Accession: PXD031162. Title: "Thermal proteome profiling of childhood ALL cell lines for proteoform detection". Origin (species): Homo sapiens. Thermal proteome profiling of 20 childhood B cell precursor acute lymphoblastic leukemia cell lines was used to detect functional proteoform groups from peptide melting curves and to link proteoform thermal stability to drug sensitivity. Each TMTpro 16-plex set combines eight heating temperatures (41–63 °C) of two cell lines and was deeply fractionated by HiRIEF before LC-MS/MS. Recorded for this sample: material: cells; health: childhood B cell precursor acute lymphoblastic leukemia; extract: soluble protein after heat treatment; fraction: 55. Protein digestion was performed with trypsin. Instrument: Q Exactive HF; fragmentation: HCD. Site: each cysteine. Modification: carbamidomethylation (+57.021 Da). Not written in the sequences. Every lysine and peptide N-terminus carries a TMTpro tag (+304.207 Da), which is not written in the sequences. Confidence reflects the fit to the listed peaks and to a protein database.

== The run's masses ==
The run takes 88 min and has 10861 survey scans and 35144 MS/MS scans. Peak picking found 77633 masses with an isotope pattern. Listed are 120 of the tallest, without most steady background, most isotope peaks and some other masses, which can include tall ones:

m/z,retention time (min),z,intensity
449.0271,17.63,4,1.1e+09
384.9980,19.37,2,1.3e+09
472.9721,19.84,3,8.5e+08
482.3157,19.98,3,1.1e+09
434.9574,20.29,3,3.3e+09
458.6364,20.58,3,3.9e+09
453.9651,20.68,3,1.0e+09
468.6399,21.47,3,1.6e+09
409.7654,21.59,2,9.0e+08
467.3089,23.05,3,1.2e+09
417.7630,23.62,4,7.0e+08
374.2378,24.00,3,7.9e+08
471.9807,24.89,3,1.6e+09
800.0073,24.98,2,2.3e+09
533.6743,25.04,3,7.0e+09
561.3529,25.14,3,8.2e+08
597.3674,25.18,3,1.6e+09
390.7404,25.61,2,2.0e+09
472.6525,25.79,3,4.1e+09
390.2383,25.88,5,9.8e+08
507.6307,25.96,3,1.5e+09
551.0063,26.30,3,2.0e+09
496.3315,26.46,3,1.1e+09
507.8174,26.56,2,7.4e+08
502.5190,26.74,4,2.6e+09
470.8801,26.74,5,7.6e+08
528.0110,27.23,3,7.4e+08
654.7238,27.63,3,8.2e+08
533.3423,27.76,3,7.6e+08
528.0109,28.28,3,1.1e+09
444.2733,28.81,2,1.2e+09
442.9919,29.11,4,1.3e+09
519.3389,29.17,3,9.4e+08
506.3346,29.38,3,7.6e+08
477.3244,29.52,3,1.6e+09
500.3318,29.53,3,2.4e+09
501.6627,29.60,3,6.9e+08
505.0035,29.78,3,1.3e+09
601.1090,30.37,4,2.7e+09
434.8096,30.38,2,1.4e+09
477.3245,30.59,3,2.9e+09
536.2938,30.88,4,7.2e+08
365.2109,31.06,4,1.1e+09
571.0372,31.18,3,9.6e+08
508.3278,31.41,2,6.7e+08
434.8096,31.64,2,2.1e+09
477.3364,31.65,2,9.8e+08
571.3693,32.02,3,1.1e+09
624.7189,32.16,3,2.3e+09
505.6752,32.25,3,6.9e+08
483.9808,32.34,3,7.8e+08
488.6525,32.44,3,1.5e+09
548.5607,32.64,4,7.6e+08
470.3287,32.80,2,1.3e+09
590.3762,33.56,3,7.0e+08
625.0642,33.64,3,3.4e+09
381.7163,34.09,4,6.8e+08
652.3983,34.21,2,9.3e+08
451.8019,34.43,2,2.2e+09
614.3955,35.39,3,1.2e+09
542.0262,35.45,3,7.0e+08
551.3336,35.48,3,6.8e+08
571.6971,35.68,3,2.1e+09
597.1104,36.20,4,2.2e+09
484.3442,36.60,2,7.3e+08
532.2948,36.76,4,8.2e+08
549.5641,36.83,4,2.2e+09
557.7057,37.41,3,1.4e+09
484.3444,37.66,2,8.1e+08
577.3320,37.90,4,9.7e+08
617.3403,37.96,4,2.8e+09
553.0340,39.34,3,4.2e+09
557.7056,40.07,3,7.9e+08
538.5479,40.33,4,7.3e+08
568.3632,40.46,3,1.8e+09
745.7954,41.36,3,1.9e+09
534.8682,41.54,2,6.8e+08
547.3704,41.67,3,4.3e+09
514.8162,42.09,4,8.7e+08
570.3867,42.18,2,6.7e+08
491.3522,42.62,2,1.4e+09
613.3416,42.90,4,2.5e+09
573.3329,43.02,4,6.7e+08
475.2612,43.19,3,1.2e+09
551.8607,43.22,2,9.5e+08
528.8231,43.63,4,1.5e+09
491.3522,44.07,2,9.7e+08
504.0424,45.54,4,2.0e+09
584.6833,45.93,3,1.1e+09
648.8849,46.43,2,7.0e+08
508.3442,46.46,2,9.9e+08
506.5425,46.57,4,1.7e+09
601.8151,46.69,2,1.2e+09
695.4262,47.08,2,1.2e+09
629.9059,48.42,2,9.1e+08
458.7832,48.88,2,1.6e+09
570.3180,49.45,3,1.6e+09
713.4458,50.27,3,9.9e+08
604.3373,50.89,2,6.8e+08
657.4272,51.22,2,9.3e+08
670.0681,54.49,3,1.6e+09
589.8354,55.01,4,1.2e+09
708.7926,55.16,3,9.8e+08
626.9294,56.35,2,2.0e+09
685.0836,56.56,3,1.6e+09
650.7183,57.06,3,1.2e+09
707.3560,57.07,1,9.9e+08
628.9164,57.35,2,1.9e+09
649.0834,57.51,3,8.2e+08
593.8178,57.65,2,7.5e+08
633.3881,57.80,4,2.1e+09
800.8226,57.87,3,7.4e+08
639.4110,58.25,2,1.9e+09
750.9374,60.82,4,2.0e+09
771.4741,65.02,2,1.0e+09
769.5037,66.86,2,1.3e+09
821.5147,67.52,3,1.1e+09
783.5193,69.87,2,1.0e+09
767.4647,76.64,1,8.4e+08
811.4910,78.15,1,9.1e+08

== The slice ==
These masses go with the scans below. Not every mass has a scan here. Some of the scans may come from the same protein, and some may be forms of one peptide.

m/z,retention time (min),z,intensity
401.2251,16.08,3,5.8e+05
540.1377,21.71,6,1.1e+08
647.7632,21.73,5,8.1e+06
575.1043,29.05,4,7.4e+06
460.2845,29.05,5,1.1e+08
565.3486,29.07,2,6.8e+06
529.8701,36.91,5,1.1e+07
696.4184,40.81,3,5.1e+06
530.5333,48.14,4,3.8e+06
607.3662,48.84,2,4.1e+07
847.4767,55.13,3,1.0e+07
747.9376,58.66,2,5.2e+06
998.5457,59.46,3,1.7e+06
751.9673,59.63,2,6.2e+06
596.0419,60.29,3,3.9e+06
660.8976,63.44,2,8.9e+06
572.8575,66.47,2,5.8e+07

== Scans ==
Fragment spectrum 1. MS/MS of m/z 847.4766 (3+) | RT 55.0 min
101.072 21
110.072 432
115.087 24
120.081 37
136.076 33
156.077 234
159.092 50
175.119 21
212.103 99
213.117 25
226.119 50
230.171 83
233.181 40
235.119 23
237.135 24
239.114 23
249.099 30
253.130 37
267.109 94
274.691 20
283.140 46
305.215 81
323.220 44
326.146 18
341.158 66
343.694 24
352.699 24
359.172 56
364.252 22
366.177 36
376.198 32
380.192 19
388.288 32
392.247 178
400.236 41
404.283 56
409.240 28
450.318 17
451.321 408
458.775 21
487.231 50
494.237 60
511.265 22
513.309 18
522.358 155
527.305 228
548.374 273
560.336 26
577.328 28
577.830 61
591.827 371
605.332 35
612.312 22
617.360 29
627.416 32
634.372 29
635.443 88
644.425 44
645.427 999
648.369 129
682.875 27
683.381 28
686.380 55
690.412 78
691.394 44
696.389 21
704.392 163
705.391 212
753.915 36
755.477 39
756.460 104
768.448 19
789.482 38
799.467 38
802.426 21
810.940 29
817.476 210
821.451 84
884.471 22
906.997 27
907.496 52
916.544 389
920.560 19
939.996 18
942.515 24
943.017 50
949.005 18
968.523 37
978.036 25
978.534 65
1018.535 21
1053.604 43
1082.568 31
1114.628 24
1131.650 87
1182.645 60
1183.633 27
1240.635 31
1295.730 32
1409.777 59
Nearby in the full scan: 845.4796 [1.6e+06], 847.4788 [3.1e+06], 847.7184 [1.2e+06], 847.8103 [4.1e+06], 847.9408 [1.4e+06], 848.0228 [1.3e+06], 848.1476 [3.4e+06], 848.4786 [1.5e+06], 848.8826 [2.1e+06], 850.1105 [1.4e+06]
Assignment: SPAGSIVHELNPNFQPPK
Confidence: very high
Protein: Asparagine--tRNA ligase, cytoplasmic (NARS1, O43776)
Fragment matches: 101.072 = Imm-Q | 110.072 = Imm-H | 120.081 = Imm-F | 212.103 = internal NP | 226.119 = internal QP | 237.135 = internal VH | 239.114 = internal HE-28 | 249.099 = internal HE-18 | 267.109 = internal HE | 274.691 = y2(2+) | 305.215 = whole tag | 323.220 = y3(2+) | 326.146 = internal NPN | 359.172 = internal PNF | 364.252 = a1 | 366.177 = internal VHE | 380.192 = internal HEL | 392.247 = b1 | 451.321 = y1 | 487.231 = internal PNFQ | 494.237 = internal HELN | 527.305 = b8(2+) | 548.374 = y2 | 560.336 = b3 | 591.827 = b9(2+) | 617.360 = b4 | 627.416 = y3-18 | 645.427 = y3 | 648.369 = b10(2+) | 686.380 = b5-18 | 696.389 = b11-18(2+) | 704.392 = b5 | 705.391 = b11(2+) | 753.915 = b12(2+) | 755.477 = y4-18 | 756.460 = y4-17 | 789.482 = a6 | 799.467 = b6-18 | 802.426 = b13-17(2+) | 810.940 = b13(2+) | 817.476 = b6 | 884.471 = b14(2+) | 916.544 = b7 | 920.560 = y5 | 939.996 = b15-17(2+) | 1053.604 = b8 | 1114.628 = y7-17 | 1131.650 = y7 | 1182.645 = b9 | 1295.730 = b10 | 1409.777 = b11

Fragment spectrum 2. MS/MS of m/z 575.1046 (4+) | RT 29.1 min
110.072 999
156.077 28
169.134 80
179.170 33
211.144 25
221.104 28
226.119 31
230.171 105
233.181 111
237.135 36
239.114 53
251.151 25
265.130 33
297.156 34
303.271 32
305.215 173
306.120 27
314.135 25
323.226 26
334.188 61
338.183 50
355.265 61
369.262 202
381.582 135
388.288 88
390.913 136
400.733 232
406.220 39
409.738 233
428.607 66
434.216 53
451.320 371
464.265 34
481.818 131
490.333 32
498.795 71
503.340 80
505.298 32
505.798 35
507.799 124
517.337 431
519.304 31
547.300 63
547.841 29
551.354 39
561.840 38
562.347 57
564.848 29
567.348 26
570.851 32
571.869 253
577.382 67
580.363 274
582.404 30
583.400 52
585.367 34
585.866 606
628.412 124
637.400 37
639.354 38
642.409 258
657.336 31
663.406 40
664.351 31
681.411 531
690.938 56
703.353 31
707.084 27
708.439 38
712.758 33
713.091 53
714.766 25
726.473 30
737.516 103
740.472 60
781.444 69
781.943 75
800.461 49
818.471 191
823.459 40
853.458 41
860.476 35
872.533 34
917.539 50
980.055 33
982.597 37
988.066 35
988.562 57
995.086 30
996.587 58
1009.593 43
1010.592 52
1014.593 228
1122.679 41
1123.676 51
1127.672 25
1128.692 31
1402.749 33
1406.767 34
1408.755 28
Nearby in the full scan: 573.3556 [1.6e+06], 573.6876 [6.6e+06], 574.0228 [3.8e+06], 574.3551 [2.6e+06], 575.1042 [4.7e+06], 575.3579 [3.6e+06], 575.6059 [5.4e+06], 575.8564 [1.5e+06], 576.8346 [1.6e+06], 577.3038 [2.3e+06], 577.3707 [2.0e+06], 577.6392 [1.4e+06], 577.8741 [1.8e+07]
Assignment: KPQAHLPVHTEK
Confidence: very high
Protein: Trafficking protein particle complex subunit 8 (TRAPPC8, Q9Y2L5)
Fragment matches: 110.072 = Imm-H | 211.144 = internal LP | 221.104 = internal HT-18 | 226.119 = internal PQ | 237.135 = internal VH | 239.114 = internal HT | 251.151 = internal HL | 297.156 = internal PQA | 305.215 = whole tag | 334.188 = internal PVH | 338.183 = internal VHT | 369.262 = b1(2+) | 390.913 = b5(3+) | 400.733 = y4-18(2+) | 409.738 = y4(2+) | 428.607 = b6(3+) | 434.216 = internal PQAH | 451.320 = y1 | 481.818 = b3(2+) | 498.795 = y6-18(2+) | 507.799 = y6(2+) | 517.337 = b4(2+) | 547.300 = internal PQAHL | 562.347 = y2-18 | 570.851 = p-17(4+) | 580.363 = y2 | 585.866 = b5(2+) | 642.409 = b6(2+) | 663.406 = y3-18 | 681.411 = y3 | 690.938 = b7(2+) | 737.516 = b1 | 740.472 = b8(2+) | 800.461 = y4-18 | 818.471 = y4 | 917.539 = y5 | 996.587 = y6-18 | 1014.593 = y6 | 1127.672 = y7

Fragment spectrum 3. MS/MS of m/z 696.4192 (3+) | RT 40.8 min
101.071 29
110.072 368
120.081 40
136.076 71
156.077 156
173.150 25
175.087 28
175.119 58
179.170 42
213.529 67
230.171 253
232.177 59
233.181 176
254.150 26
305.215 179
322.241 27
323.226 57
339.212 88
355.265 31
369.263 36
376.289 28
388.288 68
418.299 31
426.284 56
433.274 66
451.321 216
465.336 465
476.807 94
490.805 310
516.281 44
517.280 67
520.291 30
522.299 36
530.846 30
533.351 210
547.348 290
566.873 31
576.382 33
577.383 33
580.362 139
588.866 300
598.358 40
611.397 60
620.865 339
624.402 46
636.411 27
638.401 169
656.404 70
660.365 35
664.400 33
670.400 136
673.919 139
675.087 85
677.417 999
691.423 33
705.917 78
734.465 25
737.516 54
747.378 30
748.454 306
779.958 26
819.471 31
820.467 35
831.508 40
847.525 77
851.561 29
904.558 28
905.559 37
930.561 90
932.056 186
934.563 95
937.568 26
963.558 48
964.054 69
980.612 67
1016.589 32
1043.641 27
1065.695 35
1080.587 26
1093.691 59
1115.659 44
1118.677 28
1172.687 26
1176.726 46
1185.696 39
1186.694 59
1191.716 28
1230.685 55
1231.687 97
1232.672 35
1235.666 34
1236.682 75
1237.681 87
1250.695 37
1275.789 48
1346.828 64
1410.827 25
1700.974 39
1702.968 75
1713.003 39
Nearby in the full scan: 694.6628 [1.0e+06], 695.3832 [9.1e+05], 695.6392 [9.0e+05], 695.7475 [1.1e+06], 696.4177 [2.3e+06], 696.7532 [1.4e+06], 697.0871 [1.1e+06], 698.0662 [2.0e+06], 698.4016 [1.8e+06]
Assignment: unassigned

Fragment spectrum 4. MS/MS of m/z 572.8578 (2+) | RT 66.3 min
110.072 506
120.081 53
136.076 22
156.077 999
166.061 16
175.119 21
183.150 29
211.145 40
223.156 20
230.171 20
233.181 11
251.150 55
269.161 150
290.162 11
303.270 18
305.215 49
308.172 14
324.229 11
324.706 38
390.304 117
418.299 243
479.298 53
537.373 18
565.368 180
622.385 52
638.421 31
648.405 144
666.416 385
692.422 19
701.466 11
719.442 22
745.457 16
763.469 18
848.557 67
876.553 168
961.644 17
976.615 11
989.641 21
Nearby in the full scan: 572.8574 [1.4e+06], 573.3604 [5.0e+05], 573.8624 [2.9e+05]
Assignment: IFTPLLH
Confidence: very high
Protein: Glucose-6-phosphate 1-dehydrogenase (G6PD, P11413)
Fragment matches: 110.072 = Imm-H | 120.081 = Imm-F | 156.077 = y1 | 183.150 = internal PL-28 | 211.145 = internal PL | 251.150 = y2-18 | 269.161 = y2 | 305.215 = whole tag | 324.229 = internal PLL | 390.304 = a1 | 418.299 = b1 | 479.298 = y4 | 537.373 = a2 | 565.368 = b2 | 638.421 = a3 | 648.405 = b3-18 | 666.416 = b3 | 745.457 = b4-18 | 763.469 = b4 | 848.557 = a5 | 876.553 = b5 | 961.644 = a6 | 989.641 = b6

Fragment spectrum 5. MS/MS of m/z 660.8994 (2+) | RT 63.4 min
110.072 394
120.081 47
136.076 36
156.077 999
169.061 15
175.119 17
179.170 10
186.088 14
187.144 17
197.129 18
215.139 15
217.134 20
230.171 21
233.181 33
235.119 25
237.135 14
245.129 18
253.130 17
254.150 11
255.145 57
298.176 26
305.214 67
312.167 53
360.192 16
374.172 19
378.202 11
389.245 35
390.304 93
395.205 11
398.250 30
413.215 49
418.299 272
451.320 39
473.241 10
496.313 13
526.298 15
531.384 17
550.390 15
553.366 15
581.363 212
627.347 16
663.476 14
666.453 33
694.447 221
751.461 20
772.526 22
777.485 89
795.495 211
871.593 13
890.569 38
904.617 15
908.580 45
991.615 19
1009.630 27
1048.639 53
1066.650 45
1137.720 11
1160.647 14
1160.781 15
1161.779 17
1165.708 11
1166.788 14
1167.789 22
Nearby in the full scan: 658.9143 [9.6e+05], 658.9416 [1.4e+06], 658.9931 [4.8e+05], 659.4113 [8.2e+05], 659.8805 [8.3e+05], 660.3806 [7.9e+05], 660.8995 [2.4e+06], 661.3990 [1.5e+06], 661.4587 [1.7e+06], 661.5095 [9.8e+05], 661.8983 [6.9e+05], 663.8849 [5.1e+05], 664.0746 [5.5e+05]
Assignment: IYITLTGVH
Confidence: very high
Protein: Calcyclin-binding protein (CACYBP, Q9HB71)
Fragment matches: 110.072 = Imm-H | 136.076 = Imm-Y | 156.077 = y1 | 187.144 = internal IT-28 | 197.129 = internal IT-18 | 215.139 = internal IT | 237.135 = y2-18 | 255.145 = y2 | 305.214 = whole tag | 312.167 = y3 | 360.192 = internal YIT-18 | 378.202 = internal YIT | 390.304 = a1 | 395.205 = y4-18 | 413.215 = y4 | 418.299 = b1 | 526.298 = y5 | 553.366 = a2 | 581.363 = b2 | 627.347 = y6 | 666.453 = a3 | 694.447 = b3 | 777.485 = b4-18 | 795.495 = b4 | 890.569 = b5-18 | 908.580 = b5 | 991.615 = b6-18 | 1009.630 = b6 | 1048.639 = b7-18 | 1066.650 = b7 | 1137.720 = a8 | 1165.708 = b8

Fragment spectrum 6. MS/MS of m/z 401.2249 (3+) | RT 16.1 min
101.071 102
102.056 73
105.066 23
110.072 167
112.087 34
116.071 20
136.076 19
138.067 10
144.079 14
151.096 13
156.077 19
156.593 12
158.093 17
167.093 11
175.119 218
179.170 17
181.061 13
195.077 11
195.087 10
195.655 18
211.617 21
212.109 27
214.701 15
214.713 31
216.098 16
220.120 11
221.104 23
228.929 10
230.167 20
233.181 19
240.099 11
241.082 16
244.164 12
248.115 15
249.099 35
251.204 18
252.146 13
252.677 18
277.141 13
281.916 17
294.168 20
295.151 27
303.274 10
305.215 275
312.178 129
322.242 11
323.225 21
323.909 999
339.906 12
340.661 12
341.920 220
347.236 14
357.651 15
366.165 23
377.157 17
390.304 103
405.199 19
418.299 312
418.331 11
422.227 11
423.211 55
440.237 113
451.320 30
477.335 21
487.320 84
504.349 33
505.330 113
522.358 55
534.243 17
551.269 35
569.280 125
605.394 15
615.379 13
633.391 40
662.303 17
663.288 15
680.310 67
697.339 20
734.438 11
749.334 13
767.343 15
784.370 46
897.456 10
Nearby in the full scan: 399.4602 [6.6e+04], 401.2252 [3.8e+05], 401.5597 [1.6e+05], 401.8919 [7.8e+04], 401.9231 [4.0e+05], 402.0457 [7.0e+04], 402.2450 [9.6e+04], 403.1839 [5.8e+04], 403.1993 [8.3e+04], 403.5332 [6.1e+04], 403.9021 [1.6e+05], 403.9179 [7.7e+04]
Assignment: LSQEQHR
Confidence: very high
Protein: Trafficking protein particle complex subunit 8 (TRAPPC8, Q9Y2L5)
Fragment matches: 101.071 = Imm-Q | 102.056 = Imm-E | 110.072 = Imm-H | 112.087 = Imm-R-17 | 156.593 = y2(2+) | 158.093 = y1-17 | 175.119 = y1 | 212.109 = y3-17(2+) | 216.098 = internal SQ | 294.168 = y2-18 | 295.151 = y2-17 | 305.215 = whole tag | 312.178 = y2 | 340.661 = y5-17(2+) | 390.304 = a1 | 418.299 = b1 | 422.227 = y3-18 | 423.211 = y3-17 | 440.237 = y3 | 477.335 = a2 | 487.320 = b2-18 | 505.330 = b2 | 551.269 = y4-18 | 569.280 = y4 | 605.394 = a3 | 615.379 = b3-18 | 633.391 = b3 | 680.310 = y5-17 | 697.339 = y5 | 767.343 = y6-17 | 784.370 = y6

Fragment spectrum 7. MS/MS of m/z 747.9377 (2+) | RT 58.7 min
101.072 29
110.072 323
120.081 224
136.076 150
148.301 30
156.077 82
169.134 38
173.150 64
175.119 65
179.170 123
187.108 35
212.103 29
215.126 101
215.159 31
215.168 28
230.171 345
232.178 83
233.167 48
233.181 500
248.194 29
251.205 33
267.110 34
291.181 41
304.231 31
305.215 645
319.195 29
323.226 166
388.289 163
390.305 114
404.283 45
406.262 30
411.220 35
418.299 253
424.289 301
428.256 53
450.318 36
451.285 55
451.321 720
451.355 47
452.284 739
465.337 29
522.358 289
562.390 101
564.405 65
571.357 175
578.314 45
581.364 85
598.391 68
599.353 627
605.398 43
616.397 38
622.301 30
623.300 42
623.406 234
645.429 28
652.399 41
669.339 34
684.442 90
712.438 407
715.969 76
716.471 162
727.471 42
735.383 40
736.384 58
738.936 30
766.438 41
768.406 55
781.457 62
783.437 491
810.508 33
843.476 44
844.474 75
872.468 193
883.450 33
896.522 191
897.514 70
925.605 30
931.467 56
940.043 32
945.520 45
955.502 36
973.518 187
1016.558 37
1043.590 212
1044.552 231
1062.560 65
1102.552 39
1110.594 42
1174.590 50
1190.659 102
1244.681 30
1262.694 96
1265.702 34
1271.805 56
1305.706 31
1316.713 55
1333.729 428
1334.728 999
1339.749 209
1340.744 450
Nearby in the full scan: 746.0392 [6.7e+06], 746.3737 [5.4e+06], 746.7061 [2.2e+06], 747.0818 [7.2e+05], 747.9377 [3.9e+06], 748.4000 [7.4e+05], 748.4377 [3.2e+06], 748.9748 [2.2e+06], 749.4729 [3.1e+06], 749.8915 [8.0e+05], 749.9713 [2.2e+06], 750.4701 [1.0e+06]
Assignment: FFICTAK
Confidence: very high
Protein: Peptidyl-prolyl cis-trans isomerase A (PPIA, P62937) (or a close relative)
Fragment matches: 120.081 = Imm-F | 305.215 = whole tag | 424.289 = a1 | 451.321 = y1 | 452.284 = b1 | 522.358 = y2 | 571.357 = a2 | 599.353 = b2 | 605.398 = y3-18 | 623.406 = y3 | 684.442 = a3 | 712.438 = b3 | 738.936 = p-18(2+) | 783.437 = y4 | 844.474 = a4 | 872.468 = b4 | 896.522 = y5 | 945.520 = a5 | 955.502 = b5-18 | 973.518 = b5 | 1016.558 = a6 | 1043.590 = y6 | 1044.552 = b6

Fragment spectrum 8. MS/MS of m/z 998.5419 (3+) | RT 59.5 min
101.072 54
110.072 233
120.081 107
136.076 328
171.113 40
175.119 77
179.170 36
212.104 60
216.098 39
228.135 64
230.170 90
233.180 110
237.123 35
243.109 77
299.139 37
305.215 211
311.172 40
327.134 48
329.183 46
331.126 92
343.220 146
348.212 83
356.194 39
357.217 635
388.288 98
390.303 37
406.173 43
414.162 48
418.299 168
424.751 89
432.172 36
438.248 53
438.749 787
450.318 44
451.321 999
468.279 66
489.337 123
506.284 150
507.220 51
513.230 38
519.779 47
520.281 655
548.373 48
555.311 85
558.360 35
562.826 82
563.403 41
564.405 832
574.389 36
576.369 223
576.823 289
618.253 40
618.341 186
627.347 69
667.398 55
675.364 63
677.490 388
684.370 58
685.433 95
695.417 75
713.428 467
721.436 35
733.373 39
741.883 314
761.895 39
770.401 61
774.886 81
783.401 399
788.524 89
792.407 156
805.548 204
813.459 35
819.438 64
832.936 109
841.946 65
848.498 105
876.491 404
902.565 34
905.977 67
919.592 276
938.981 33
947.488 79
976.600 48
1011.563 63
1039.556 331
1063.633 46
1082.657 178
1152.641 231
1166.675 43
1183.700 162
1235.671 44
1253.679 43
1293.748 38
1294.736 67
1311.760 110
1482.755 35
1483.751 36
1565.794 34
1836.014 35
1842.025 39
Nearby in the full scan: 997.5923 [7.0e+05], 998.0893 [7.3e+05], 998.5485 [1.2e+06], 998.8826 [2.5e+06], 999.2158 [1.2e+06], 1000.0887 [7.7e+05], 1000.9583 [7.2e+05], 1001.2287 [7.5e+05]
Assignment: IASHYYITNDTVQTYNQLLK
Confidence: high
Protein: U5 small nuclear ribonucleoprotein 200 kDa helicase (SNRNP200, O75643)
Fragment matches: 101.072 = Imm-Q | 110.072 = Imm-H | 136.076 = Imm-Y | 216.098 = internal TN | 228.135 = internal VQ | 243.109 = internal NQ | 299.139 = internal YY-28 | 305.215 = whole tag | 311.172 = internal ITN-18 | 327.134 = internal YY | 329.183 = internal ITN | 331.126 = internal TND | 348.212 = b4-18(2+) | 356.194 = internal NQL | 357.217 = b4(2+) | 390.303 = a1 | 406.173 = internal YNQ | 418.299 = b1 | 432.172 = internal TNDT | 438.749 = b5(2+) | 451.321 = y1 | 489.337 = b2 | 507.220 = internal QTYN | 520.281 = b6(2+) | 548.373 = a3 | 558.360 = b3-18 | 564.405 = y2 | 576.369 = b3 | 576.823 = b7(2+) | 618.341 = b8-18(2+) | 627.347 = b8(2+) | 675.364 = b9-18(2+) | 677.490 = y3 | 684.370 = b9(2+) | 685.433 = a4 | 695.417 = b4-18 | 713.428 = b4 | 733.373 = b10-17(2+) | 741.883 = b10(2+) | 783.401 = b11-18(2+) | 788.524 = y4-17 | 792.407 = b11(2+) | 805.548 = y4 | 832.936 = b12-18(2+) | 841.946 = b12(2+) | 848.498 = a5 | 876.491 = b5 | 902.565 = y5-17 | 905.977 = b13(2+) | 919.592 = y5 | 947.488 = b14-18(2+) | 1011.563 = a6 | 1039.556 = b6 | 1082.657 = y6 | 1152.641 = b7 | 1166.675 = y7-17 | 1183.700 = y7 | 1235.671 = b8-18 | 1253.679 = b8 | 1293.748 = y8-18 | 1294.736 = y8-17 | 1311.760 = y8 | 1482.755 = b10 | 1483.751 = b10 13C | 1565.794 = b11-18

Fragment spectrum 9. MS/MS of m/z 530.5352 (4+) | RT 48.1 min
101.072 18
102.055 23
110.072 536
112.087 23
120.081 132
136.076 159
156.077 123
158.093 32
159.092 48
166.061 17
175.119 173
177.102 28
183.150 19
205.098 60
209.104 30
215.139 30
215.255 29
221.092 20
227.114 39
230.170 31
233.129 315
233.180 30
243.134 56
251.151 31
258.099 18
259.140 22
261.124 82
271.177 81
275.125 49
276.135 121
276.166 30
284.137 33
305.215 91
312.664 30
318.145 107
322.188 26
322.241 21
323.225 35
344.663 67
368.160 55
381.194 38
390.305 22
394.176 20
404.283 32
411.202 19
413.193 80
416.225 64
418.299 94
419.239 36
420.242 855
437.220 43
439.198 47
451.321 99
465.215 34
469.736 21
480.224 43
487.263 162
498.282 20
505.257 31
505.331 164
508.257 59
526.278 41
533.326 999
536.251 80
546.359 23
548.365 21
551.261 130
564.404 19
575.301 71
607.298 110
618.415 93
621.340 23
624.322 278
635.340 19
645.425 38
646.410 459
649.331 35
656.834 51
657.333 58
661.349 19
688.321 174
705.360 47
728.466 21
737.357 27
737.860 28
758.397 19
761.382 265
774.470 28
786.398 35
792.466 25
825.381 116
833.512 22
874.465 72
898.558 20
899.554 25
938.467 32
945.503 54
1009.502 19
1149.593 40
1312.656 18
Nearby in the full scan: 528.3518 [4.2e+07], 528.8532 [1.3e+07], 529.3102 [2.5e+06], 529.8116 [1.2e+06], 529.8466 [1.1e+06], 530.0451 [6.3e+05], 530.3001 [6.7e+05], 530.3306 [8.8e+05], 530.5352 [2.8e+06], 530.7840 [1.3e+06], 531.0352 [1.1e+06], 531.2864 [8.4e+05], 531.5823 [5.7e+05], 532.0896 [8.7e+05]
Assignment: DLLPYGFAIHHAGM[+15.9949]TR
Confidence: very high
Protein: U5 small nuclear ribonucleoprotein 200 kDa helicase (SNRNP200, O75643)
Fragment matches: 110.072 = Imm-H | 112.087 = Imm-R-17 | 120.081 = Imm-F | 136.076 = Imm-Y | 158.093 = y1-17 | 175.119 = y1 | 177.102 = internal GF-28 | 205.098 = internal GF | 209.104 = internal HA | 221.092 = internal YG | 233.129 = internal PY-28 | 251.151 = internal IH | 259.140 = y2-17 | 261.124 = internal PY | 275.125 = internal HH | 276.135 = y5(2+) | 276.166 = y2 | 305.215 = whole tag | 312.664 = y6-64(2+) | 318.145 = internal PYG | 322.188 = internal AIH | 344.663 = y6(2+) | 368.160 = internal YGF | 381.194 = y7-64(2+) | 413.193 = y7(2+) | 416.225 = y4-64 | 420.242 = b1 | 439.198 = internal YGFA | 465.215 = internal PYGF | 469.736 = y8(2+) | 480.224 = y4 | 487.263 = y5-64 | 505.257 = y9(2+) | 505.331 = a2 | 526.278 = p-17(4+) | 533.326 = b2 | 536.251 = internal PYGFA | 551.261 = y5 | 575.301 = y11-64(2+) | 607.298 = y11(2+) | 618.415 = a3 | 624.322 = y6-64 | 646.410 = b3 | 649.331 = internal PYGFAI | 688.321 = y6 | 705.360 = y13-64(2+) | 737.357 = y13(2+) | 737.860 = y13(2+) 13C | 761.382 = y7-64 | 825.381 = y7 | 874.465 = y8-64 | 938.467 = y8 | 945.503 = y9-64 | 1009.502 = y9 | 1149.593 = y11-64 | 1312.656 = y12-64

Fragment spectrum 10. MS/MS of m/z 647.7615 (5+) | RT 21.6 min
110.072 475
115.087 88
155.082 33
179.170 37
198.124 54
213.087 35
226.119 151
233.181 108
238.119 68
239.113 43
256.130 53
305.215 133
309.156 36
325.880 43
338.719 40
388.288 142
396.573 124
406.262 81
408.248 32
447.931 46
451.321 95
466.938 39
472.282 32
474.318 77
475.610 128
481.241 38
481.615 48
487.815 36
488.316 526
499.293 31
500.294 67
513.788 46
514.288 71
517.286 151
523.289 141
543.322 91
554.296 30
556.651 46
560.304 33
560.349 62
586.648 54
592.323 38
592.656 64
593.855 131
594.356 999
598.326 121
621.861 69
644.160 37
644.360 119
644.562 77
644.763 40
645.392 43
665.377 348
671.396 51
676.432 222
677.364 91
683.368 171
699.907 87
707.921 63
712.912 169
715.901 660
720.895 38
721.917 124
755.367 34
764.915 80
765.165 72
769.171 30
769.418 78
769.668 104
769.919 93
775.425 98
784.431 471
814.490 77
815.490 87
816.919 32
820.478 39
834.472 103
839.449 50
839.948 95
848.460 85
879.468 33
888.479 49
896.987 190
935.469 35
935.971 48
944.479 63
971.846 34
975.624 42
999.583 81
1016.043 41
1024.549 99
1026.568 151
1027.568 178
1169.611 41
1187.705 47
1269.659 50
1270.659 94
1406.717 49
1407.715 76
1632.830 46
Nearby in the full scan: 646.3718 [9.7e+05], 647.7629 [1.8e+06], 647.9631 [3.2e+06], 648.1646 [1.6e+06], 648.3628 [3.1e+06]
Assignment: THKPDPGTPQHTSSRPPEPQK
Confidence: very high
Protein: Tight junction protein 2 (TJP2, Q9UDY2)
Fragment matches: 110.072 = Imm-H | 155.082 = internal PG | 198.124 = internal PQ-28 | 213.087 = internal PD | 226.119 = internal PQ | 238.119 = internal PGT-18 | 239.113 = internal HT | 256.130 = internal PGT | 305.215 = whole tag | 325.880 = b3(3+) | 338.719 = y3(2+) | 396.573 = b5(3+) | 406.262 = b1 | 447.931 = b7(3+) | 451.321 = y1 | 481.241 = internal PGTPQ | 481.615 = b8(3+) | 488.316 = b3(2+) | 500.294 = y6(2+) | 523.289 = y11(3+) | 543.322 = b2 | 556.651 = b10(3+) | 594.356 = b5(2+) | 598.326 = y13(3+) | 621.861 = y8(2+) | 644.160 = p-18(5+) | 644.360 = p-17(5+) | 644.562 = p-17(5+) 13C | 644.763 = p-17(5+) 13C2 | 645.392 = internal KPD | 665.377 = y9(2+) | 671.396 = b7(2+) | 676.432 = y3 | 683.368 = y16(3+) | 712.912 = b8-18(2+) | 715.901 = y10(2+) | 721.917 = b8(2+) | 775.425 = y11-18(2+) | 784.431 = y11(2+) | 834.472 = b10(2+) | 839.449 = y12-18(2+) | 839.948 = y12-17(2+) | 848.460 = y12(2+) | 888.479 = y13-17(2+) | 896.987 = y13(2+) | 975.624 = b3 | 999.583 = y6 | 1016.043 = y16-17(2+) | 1024.549 = y16(2+) | 1187.705 = b5

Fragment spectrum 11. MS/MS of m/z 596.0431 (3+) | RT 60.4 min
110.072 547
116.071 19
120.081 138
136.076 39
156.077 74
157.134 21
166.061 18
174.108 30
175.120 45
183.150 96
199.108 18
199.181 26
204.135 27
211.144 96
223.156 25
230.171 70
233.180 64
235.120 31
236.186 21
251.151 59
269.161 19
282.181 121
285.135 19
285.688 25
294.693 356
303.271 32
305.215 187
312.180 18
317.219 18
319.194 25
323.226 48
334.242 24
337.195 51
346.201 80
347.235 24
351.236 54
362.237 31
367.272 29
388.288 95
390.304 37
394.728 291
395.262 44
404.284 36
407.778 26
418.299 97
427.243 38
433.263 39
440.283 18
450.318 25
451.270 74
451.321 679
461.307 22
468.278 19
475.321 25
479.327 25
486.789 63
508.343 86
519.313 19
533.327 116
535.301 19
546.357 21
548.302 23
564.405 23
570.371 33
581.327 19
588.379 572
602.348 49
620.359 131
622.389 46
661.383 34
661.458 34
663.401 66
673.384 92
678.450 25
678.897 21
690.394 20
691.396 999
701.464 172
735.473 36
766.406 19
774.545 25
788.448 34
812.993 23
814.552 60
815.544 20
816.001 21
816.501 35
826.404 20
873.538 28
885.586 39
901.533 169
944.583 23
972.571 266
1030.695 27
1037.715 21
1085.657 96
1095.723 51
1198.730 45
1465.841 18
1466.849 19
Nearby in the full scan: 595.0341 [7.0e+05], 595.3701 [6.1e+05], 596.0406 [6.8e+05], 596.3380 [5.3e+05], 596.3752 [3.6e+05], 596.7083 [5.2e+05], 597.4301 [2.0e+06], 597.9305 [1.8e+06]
Assignment: IDSAPLALLHK
Confidence: very high
Protein: Serine/threonine-protein kinase Chk1 (CHEK1, O14757)
Fragment matches: 110.072 = Imm-H | 183.150 = internal PL-28 | 211.144 = internal PL | 223.156 = internal LH-28 | 251.151 = internal LH | 282.181 = internal APL | 294.693 = y2(2+) | 305.215 = whole tag | 351.236 = y3(2+) | 390.304 = a1 | 407.778 = y4(2+) | 418.299 = b1 | 451.321 = y1 | 533.327 = b2 | 570.371 = y2-18 | 588.379 = y2 | 602.348 = b3-18 | 620.359 = b3 | 663.401 = a4 | 673.384 = b4-18 | 691.396 = b4 | 701.464 = y3 | 788.448 = b5 | 814.552 = y4 | 873.538 = a6 | 885.586 = y5 | 901.533 = b6 | 972.571 = b7 | 1085.657 = b8 | 1095.723 = y7 | 1198.730 = b9

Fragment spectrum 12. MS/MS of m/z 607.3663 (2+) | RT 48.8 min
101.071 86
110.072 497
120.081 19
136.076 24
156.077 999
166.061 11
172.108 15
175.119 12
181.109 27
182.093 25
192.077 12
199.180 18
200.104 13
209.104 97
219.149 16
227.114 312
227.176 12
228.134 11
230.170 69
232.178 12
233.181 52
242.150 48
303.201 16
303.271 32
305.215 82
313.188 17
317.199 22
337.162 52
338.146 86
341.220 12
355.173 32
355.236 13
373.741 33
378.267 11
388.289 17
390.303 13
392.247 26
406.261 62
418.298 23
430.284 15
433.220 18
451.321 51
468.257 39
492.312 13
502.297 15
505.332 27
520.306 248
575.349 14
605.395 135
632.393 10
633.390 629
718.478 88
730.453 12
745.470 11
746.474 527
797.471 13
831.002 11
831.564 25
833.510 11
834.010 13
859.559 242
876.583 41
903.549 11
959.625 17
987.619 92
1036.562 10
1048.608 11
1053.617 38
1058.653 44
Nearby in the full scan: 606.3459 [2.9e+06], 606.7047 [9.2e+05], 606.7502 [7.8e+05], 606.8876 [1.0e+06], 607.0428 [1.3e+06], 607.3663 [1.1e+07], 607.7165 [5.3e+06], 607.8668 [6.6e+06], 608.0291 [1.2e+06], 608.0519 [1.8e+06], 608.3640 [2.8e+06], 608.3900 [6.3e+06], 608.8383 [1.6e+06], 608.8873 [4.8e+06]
Assignment: TNLLLQAH
Confidence: very high
Protein: U5 small nuclear ribonucleoprotein 200 kDa helicase (SNRNP200, O75643)
Fragment matches: 101.071 = Imm-Q | 110.072 = Imm-H | 156.077 = y1 | 172.108 = internal QA-28 | 199.180 = internal LL-28 | 200.104 = internal QA | 209.104 = y2-18 | 227.114 = y2 | 227.176 = internal LL | 228.134 = internal NL | 242.150 = internal LQ | 305.215 = whole tag | 313.188 = internal LQA | 337.162 = y3-18 | 338.146 = y3-17 | 341.220 = internal NLL | 355.173 = y3 | 355.236 = internal LLQ | 378.267 = a1 | 406.261 = b1 | 468.257 = y4 | 492.312 = a2 | 502.297 = b2-18 | 520.306 = b2 | 605.395 = a3 | 633.390 = b3 | 718.478 = a4 | 746.474 = b4 | 831.564 = a5 | 859.559 = b5 | 959.625 = a6 | 987.619 = b6 | 1058.653 = b7

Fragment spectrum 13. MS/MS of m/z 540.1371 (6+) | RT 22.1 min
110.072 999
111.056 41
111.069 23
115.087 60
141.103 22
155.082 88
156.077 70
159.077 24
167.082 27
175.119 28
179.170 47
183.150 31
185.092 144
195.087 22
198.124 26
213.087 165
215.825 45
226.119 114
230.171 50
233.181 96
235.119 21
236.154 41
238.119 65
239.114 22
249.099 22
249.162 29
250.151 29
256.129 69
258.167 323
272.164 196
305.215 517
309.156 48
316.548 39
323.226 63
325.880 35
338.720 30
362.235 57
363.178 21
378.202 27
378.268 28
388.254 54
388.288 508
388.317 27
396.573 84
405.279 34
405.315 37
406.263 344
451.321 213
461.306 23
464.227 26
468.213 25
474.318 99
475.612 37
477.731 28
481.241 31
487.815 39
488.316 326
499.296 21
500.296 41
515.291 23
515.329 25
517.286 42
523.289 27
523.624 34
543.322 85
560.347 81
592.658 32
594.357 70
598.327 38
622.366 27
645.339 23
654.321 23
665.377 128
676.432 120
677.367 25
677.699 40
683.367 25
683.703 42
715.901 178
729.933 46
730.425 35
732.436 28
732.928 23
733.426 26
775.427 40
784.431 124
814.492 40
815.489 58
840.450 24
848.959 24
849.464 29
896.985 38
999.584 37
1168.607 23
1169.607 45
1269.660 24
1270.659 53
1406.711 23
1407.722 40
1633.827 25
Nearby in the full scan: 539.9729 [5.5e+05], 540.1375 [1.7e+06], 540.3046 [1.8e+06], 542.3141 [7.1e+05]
Assignment: THKPDPGTPQHTSSRPPEPQK as its M+1 isotope
Confidence: very high
Protein: Tight junction protein 2 (TJP2, Q9UDY2)
Fragment matches: 110.072 = Imm-H | 155.082 = internal PG | 159.077 = internal GT | 185.092 = internal PD-28 | 198.124 = internal PQ-28 | 213.087 = internal PD | 226.119 = internal PQ | 238.119 = internal PGT-18 | 239.114 = internal HT | 256.129 = internal PGT | 272.164 = b2(2+) | 305.215 = whole tag | 325.880 = b3(3+) | 338.720 = y3(2+) | 363.178 = internal PQH | 378.268 = a1 | 396.573 = b5(3+) | 406.263 = b1 | 451.321 = y1 | 464.227 = internal TPQH | 468.213 = internal PDPGT | 481.241 = internal PGTPQ | 488.316 = b3(2+) | 500.296 = y6(2+) | 515.329 = a2 | 523.289 = y11(3+) | 523.624 = y11(3+) 13C | 543.322 = b2 | 594.357 = b5(2+) | 598.327 = y13(3+) | 665.377 = y9(2+) | 676.432 = y3 | 683.367 = y16(3+) | 683.703 = y16(3+) 13C | 715.901 = y10(2+) | 775.427 = y11-18(2+) | 784.431 = y11(2+) | 896.985 = y13(2+) | 999.584 = y6

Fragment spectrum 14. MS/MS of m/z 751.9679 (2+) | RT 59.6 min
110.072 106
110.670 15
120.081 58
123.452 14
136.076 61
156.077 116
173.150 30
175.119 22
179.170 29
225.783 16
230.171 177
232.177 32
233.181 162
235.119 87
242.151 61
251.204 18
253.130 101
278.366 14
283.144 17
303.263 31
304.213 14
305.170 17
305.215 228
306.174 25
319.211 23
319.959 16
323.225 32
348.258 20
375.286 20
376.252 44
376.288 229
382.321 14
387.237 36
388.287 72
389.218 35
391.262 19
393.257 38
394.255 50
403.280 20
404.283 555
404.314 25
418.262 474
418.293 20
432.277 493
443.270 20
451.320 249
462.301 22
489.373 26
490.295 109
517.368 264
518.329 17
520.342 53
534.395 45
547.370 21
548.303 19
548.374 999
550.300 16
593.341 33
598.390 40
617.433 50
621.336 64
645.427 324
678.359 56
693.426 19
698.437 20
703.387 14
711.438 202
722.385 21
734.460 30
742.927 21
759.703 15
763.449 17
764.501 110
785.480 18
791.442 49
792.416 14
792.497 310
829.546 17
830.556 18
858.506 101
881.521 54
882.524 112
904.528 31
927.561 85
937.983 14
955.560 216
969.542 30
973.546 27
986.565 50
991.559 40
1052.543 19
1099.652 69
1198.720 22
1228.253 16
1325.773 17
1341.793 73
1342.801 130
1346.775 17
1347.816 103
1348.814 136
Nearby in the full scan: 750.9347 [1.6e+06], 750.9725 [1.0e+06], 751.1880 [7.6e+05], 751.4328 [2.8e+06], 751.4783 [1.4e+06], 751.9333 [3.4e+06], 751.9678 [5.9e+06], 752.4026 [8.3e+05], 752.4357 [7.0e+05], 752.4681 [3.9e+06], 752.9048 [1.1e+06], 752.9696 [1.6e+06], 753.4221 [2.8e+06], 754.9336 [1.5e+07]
Assignment: VLQFYPK
Confidence: very high
Protein: SUMO-activating enzyme subunit 2 (UBA2, Q9UBT2)
Fragment matches: 120.081 = Imm-F | 136.076 = Imm-Y | 242.151 = internal LQ | 305.215 = whole tag | 376.288 = a1 | 389.218 = internal LQF | 404.283 = b1 | 451.320 = y1 | 489.373 = a2 | 517.368 = b2 | 548.374 = y2 | 617.433 = a3 | 645.427 = b3 | 693.426 = y3-18 | 711.438 = y3 | 764.501 = a4 | 792.497 = b4 | 858.506 = y4 | 927.561 = a5 | 955.560 = b5 | 969.542 = y5-17 | 986.565 = y5 | 1099.652 = y6

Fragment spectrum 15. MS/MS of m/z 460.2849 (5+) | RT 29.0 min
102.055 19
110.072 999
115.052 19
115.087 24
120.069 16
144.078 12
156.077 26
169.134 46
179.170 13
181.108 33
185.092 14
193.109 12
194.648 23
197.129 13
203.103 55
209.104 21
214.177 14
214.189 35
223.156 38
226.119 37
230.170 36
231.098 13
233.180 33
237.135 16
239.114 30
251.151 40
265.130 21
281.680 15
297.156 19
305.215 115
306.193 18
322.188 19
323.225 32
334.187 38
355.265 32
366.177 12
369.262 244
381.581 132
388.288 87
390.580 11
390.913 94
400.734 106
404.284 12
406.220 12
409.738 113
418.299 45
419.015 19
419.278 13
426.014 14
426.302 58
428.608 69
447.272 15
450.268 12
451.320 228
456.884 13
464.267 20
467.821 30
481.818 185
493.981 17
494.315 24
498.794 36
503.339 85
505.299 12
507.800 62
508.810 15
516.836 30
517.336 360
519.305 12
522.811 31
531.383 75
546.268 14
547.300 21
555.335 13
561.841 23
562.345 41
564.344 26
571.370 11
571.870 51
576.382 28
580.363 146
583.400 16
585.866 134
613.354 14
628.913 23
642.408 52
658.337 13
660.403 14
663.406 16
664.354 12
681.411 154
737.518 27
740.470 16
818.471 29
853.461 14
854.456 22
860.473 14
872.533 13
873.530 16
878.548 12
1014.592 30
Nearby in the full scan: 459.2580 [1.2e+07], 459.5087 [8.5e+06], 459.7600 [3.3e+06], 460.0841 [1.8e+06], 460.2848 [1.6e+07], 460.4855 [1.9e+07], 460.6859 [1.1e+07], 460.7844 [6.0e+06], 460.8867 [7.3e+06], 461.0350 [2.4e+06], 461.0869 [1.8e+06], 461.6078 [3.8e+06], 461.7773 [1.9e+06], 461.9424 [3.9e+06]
Same neutral mass as scan 2, in a different charge state and at about the same time. The peaks in common include scan 2's b8(2+), y1, y2, y3, y4, y4(2+), y6 and y6(2+).
Assignment: KPQAHLPVHTEK
Confidence: very high
Protein: Trafficking protein particle complex subunit 8 (TRAPPC8, Q9Y2L5)
Fragment matches: 102.055 = Imm-E | 110.072 = Imm-H | 169.134 = internal PV-28 | 181.108 = internal AH-28 | 197.129 = internal PV | 203.103 = internal TE-28 | 209.104 = internal AH | 223.156 = internal HL-28 | 226.119 = internal PQ | 231.098 = internal TE | 237.135 = internal VH | 239.114 = internal HT | 251.151 = internal HL | 281.680 = y2-18(2+) | 297.156 = internal PQA | 305.215 = whole tag | 322.188 = internal AHL | 334.187 = internal PVH | 369.262 = b1(2+) | 390.913 = b5(3+) | 400.734 = y4-18(2+) | 409.738 = y4(2+) | 428.608 = b6(3+) | 447.272 = internal HLPV | 450.268 = y5-18(2+) | 451.320 = y1 | 456.884 = p-17(5+) | 481.818 = b3(2+) | 493.981 = b8(3+) | 494.315 = b8(3+) 13C | 498.794 = y6-18(2+) | 507.800 = y6(2+) | 517.336 = b4(2+) | 547.300 = internal PQAHL | 555.335 = y7-18(2+) | 564.344 = y7(2+) | 580.363 = y2 | 585.866 = b5(2+) | 642.408 = b6(2+) | 663.406 = y3-18 | 681.411 = y3 | 737.518 = b1 | 740.470 = b8(2+) | 818.471 = y4 | 1014.592 = y6

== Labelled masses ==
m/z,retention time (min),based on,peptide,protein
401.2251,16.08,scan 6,LSQEQHR,TRAPPC8
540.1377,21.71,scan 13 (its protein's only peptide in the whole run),THKPDPGTPQHTSSRPPEPQK as its M+1 isotope,TJP2 (rests on one peptide)
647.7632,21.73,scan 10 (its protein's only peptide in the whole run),THKPDPGTPQHTSSRPPEPQK,TJP2 (rests on one peptide)
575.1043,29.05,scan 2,KPQAHLPVHTEK,TRAPPC8
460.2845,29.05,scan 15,KPQAHLPVHTEK,TRAPPC8
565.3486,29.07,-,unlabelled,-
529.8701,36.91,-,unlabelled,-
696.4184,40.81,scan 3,unlabelled,-
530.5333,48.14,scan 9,DLLPYGFAIHHAGM[+15.9949]TR,SNRNP200
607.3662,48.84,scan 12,TNLLLQAH,SNRNP200
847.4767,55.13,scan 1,SPAGSIVHELNPNFQPPK,NARS1
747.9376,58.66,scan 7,FFICTAK,PPIA (or a close relative)
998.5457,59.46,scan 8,IASHYYITNDTVQTYNQLLK,SNRNP200
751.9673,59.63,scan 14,VLQFYPK,UBA2
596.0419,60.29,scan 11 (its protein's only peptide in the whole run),IDSAPLALLHK,CHEK1 (rests on one peptide)
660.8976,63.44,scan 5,IYITLTGVH,CACYBP
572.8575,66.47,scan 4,IFTPLLH,G6PD

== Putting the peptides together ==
- Scans 2, 6 and 15: 2 peptides of Trafficking protein particle complex subunit 8 (TRAPPC8, Q9Y2L5). These scans cover residues 166-172 and 1209-1220 of its 1435 residues.
- Scans 8, 9 and 12: 3 peptides of U5 small nuclear ribonucleoprotein 200 kDa helicase (SNRNP200, O75643). These scans cover residues 776-791, 987-1006 and 1891-1898 of its 2136 residues.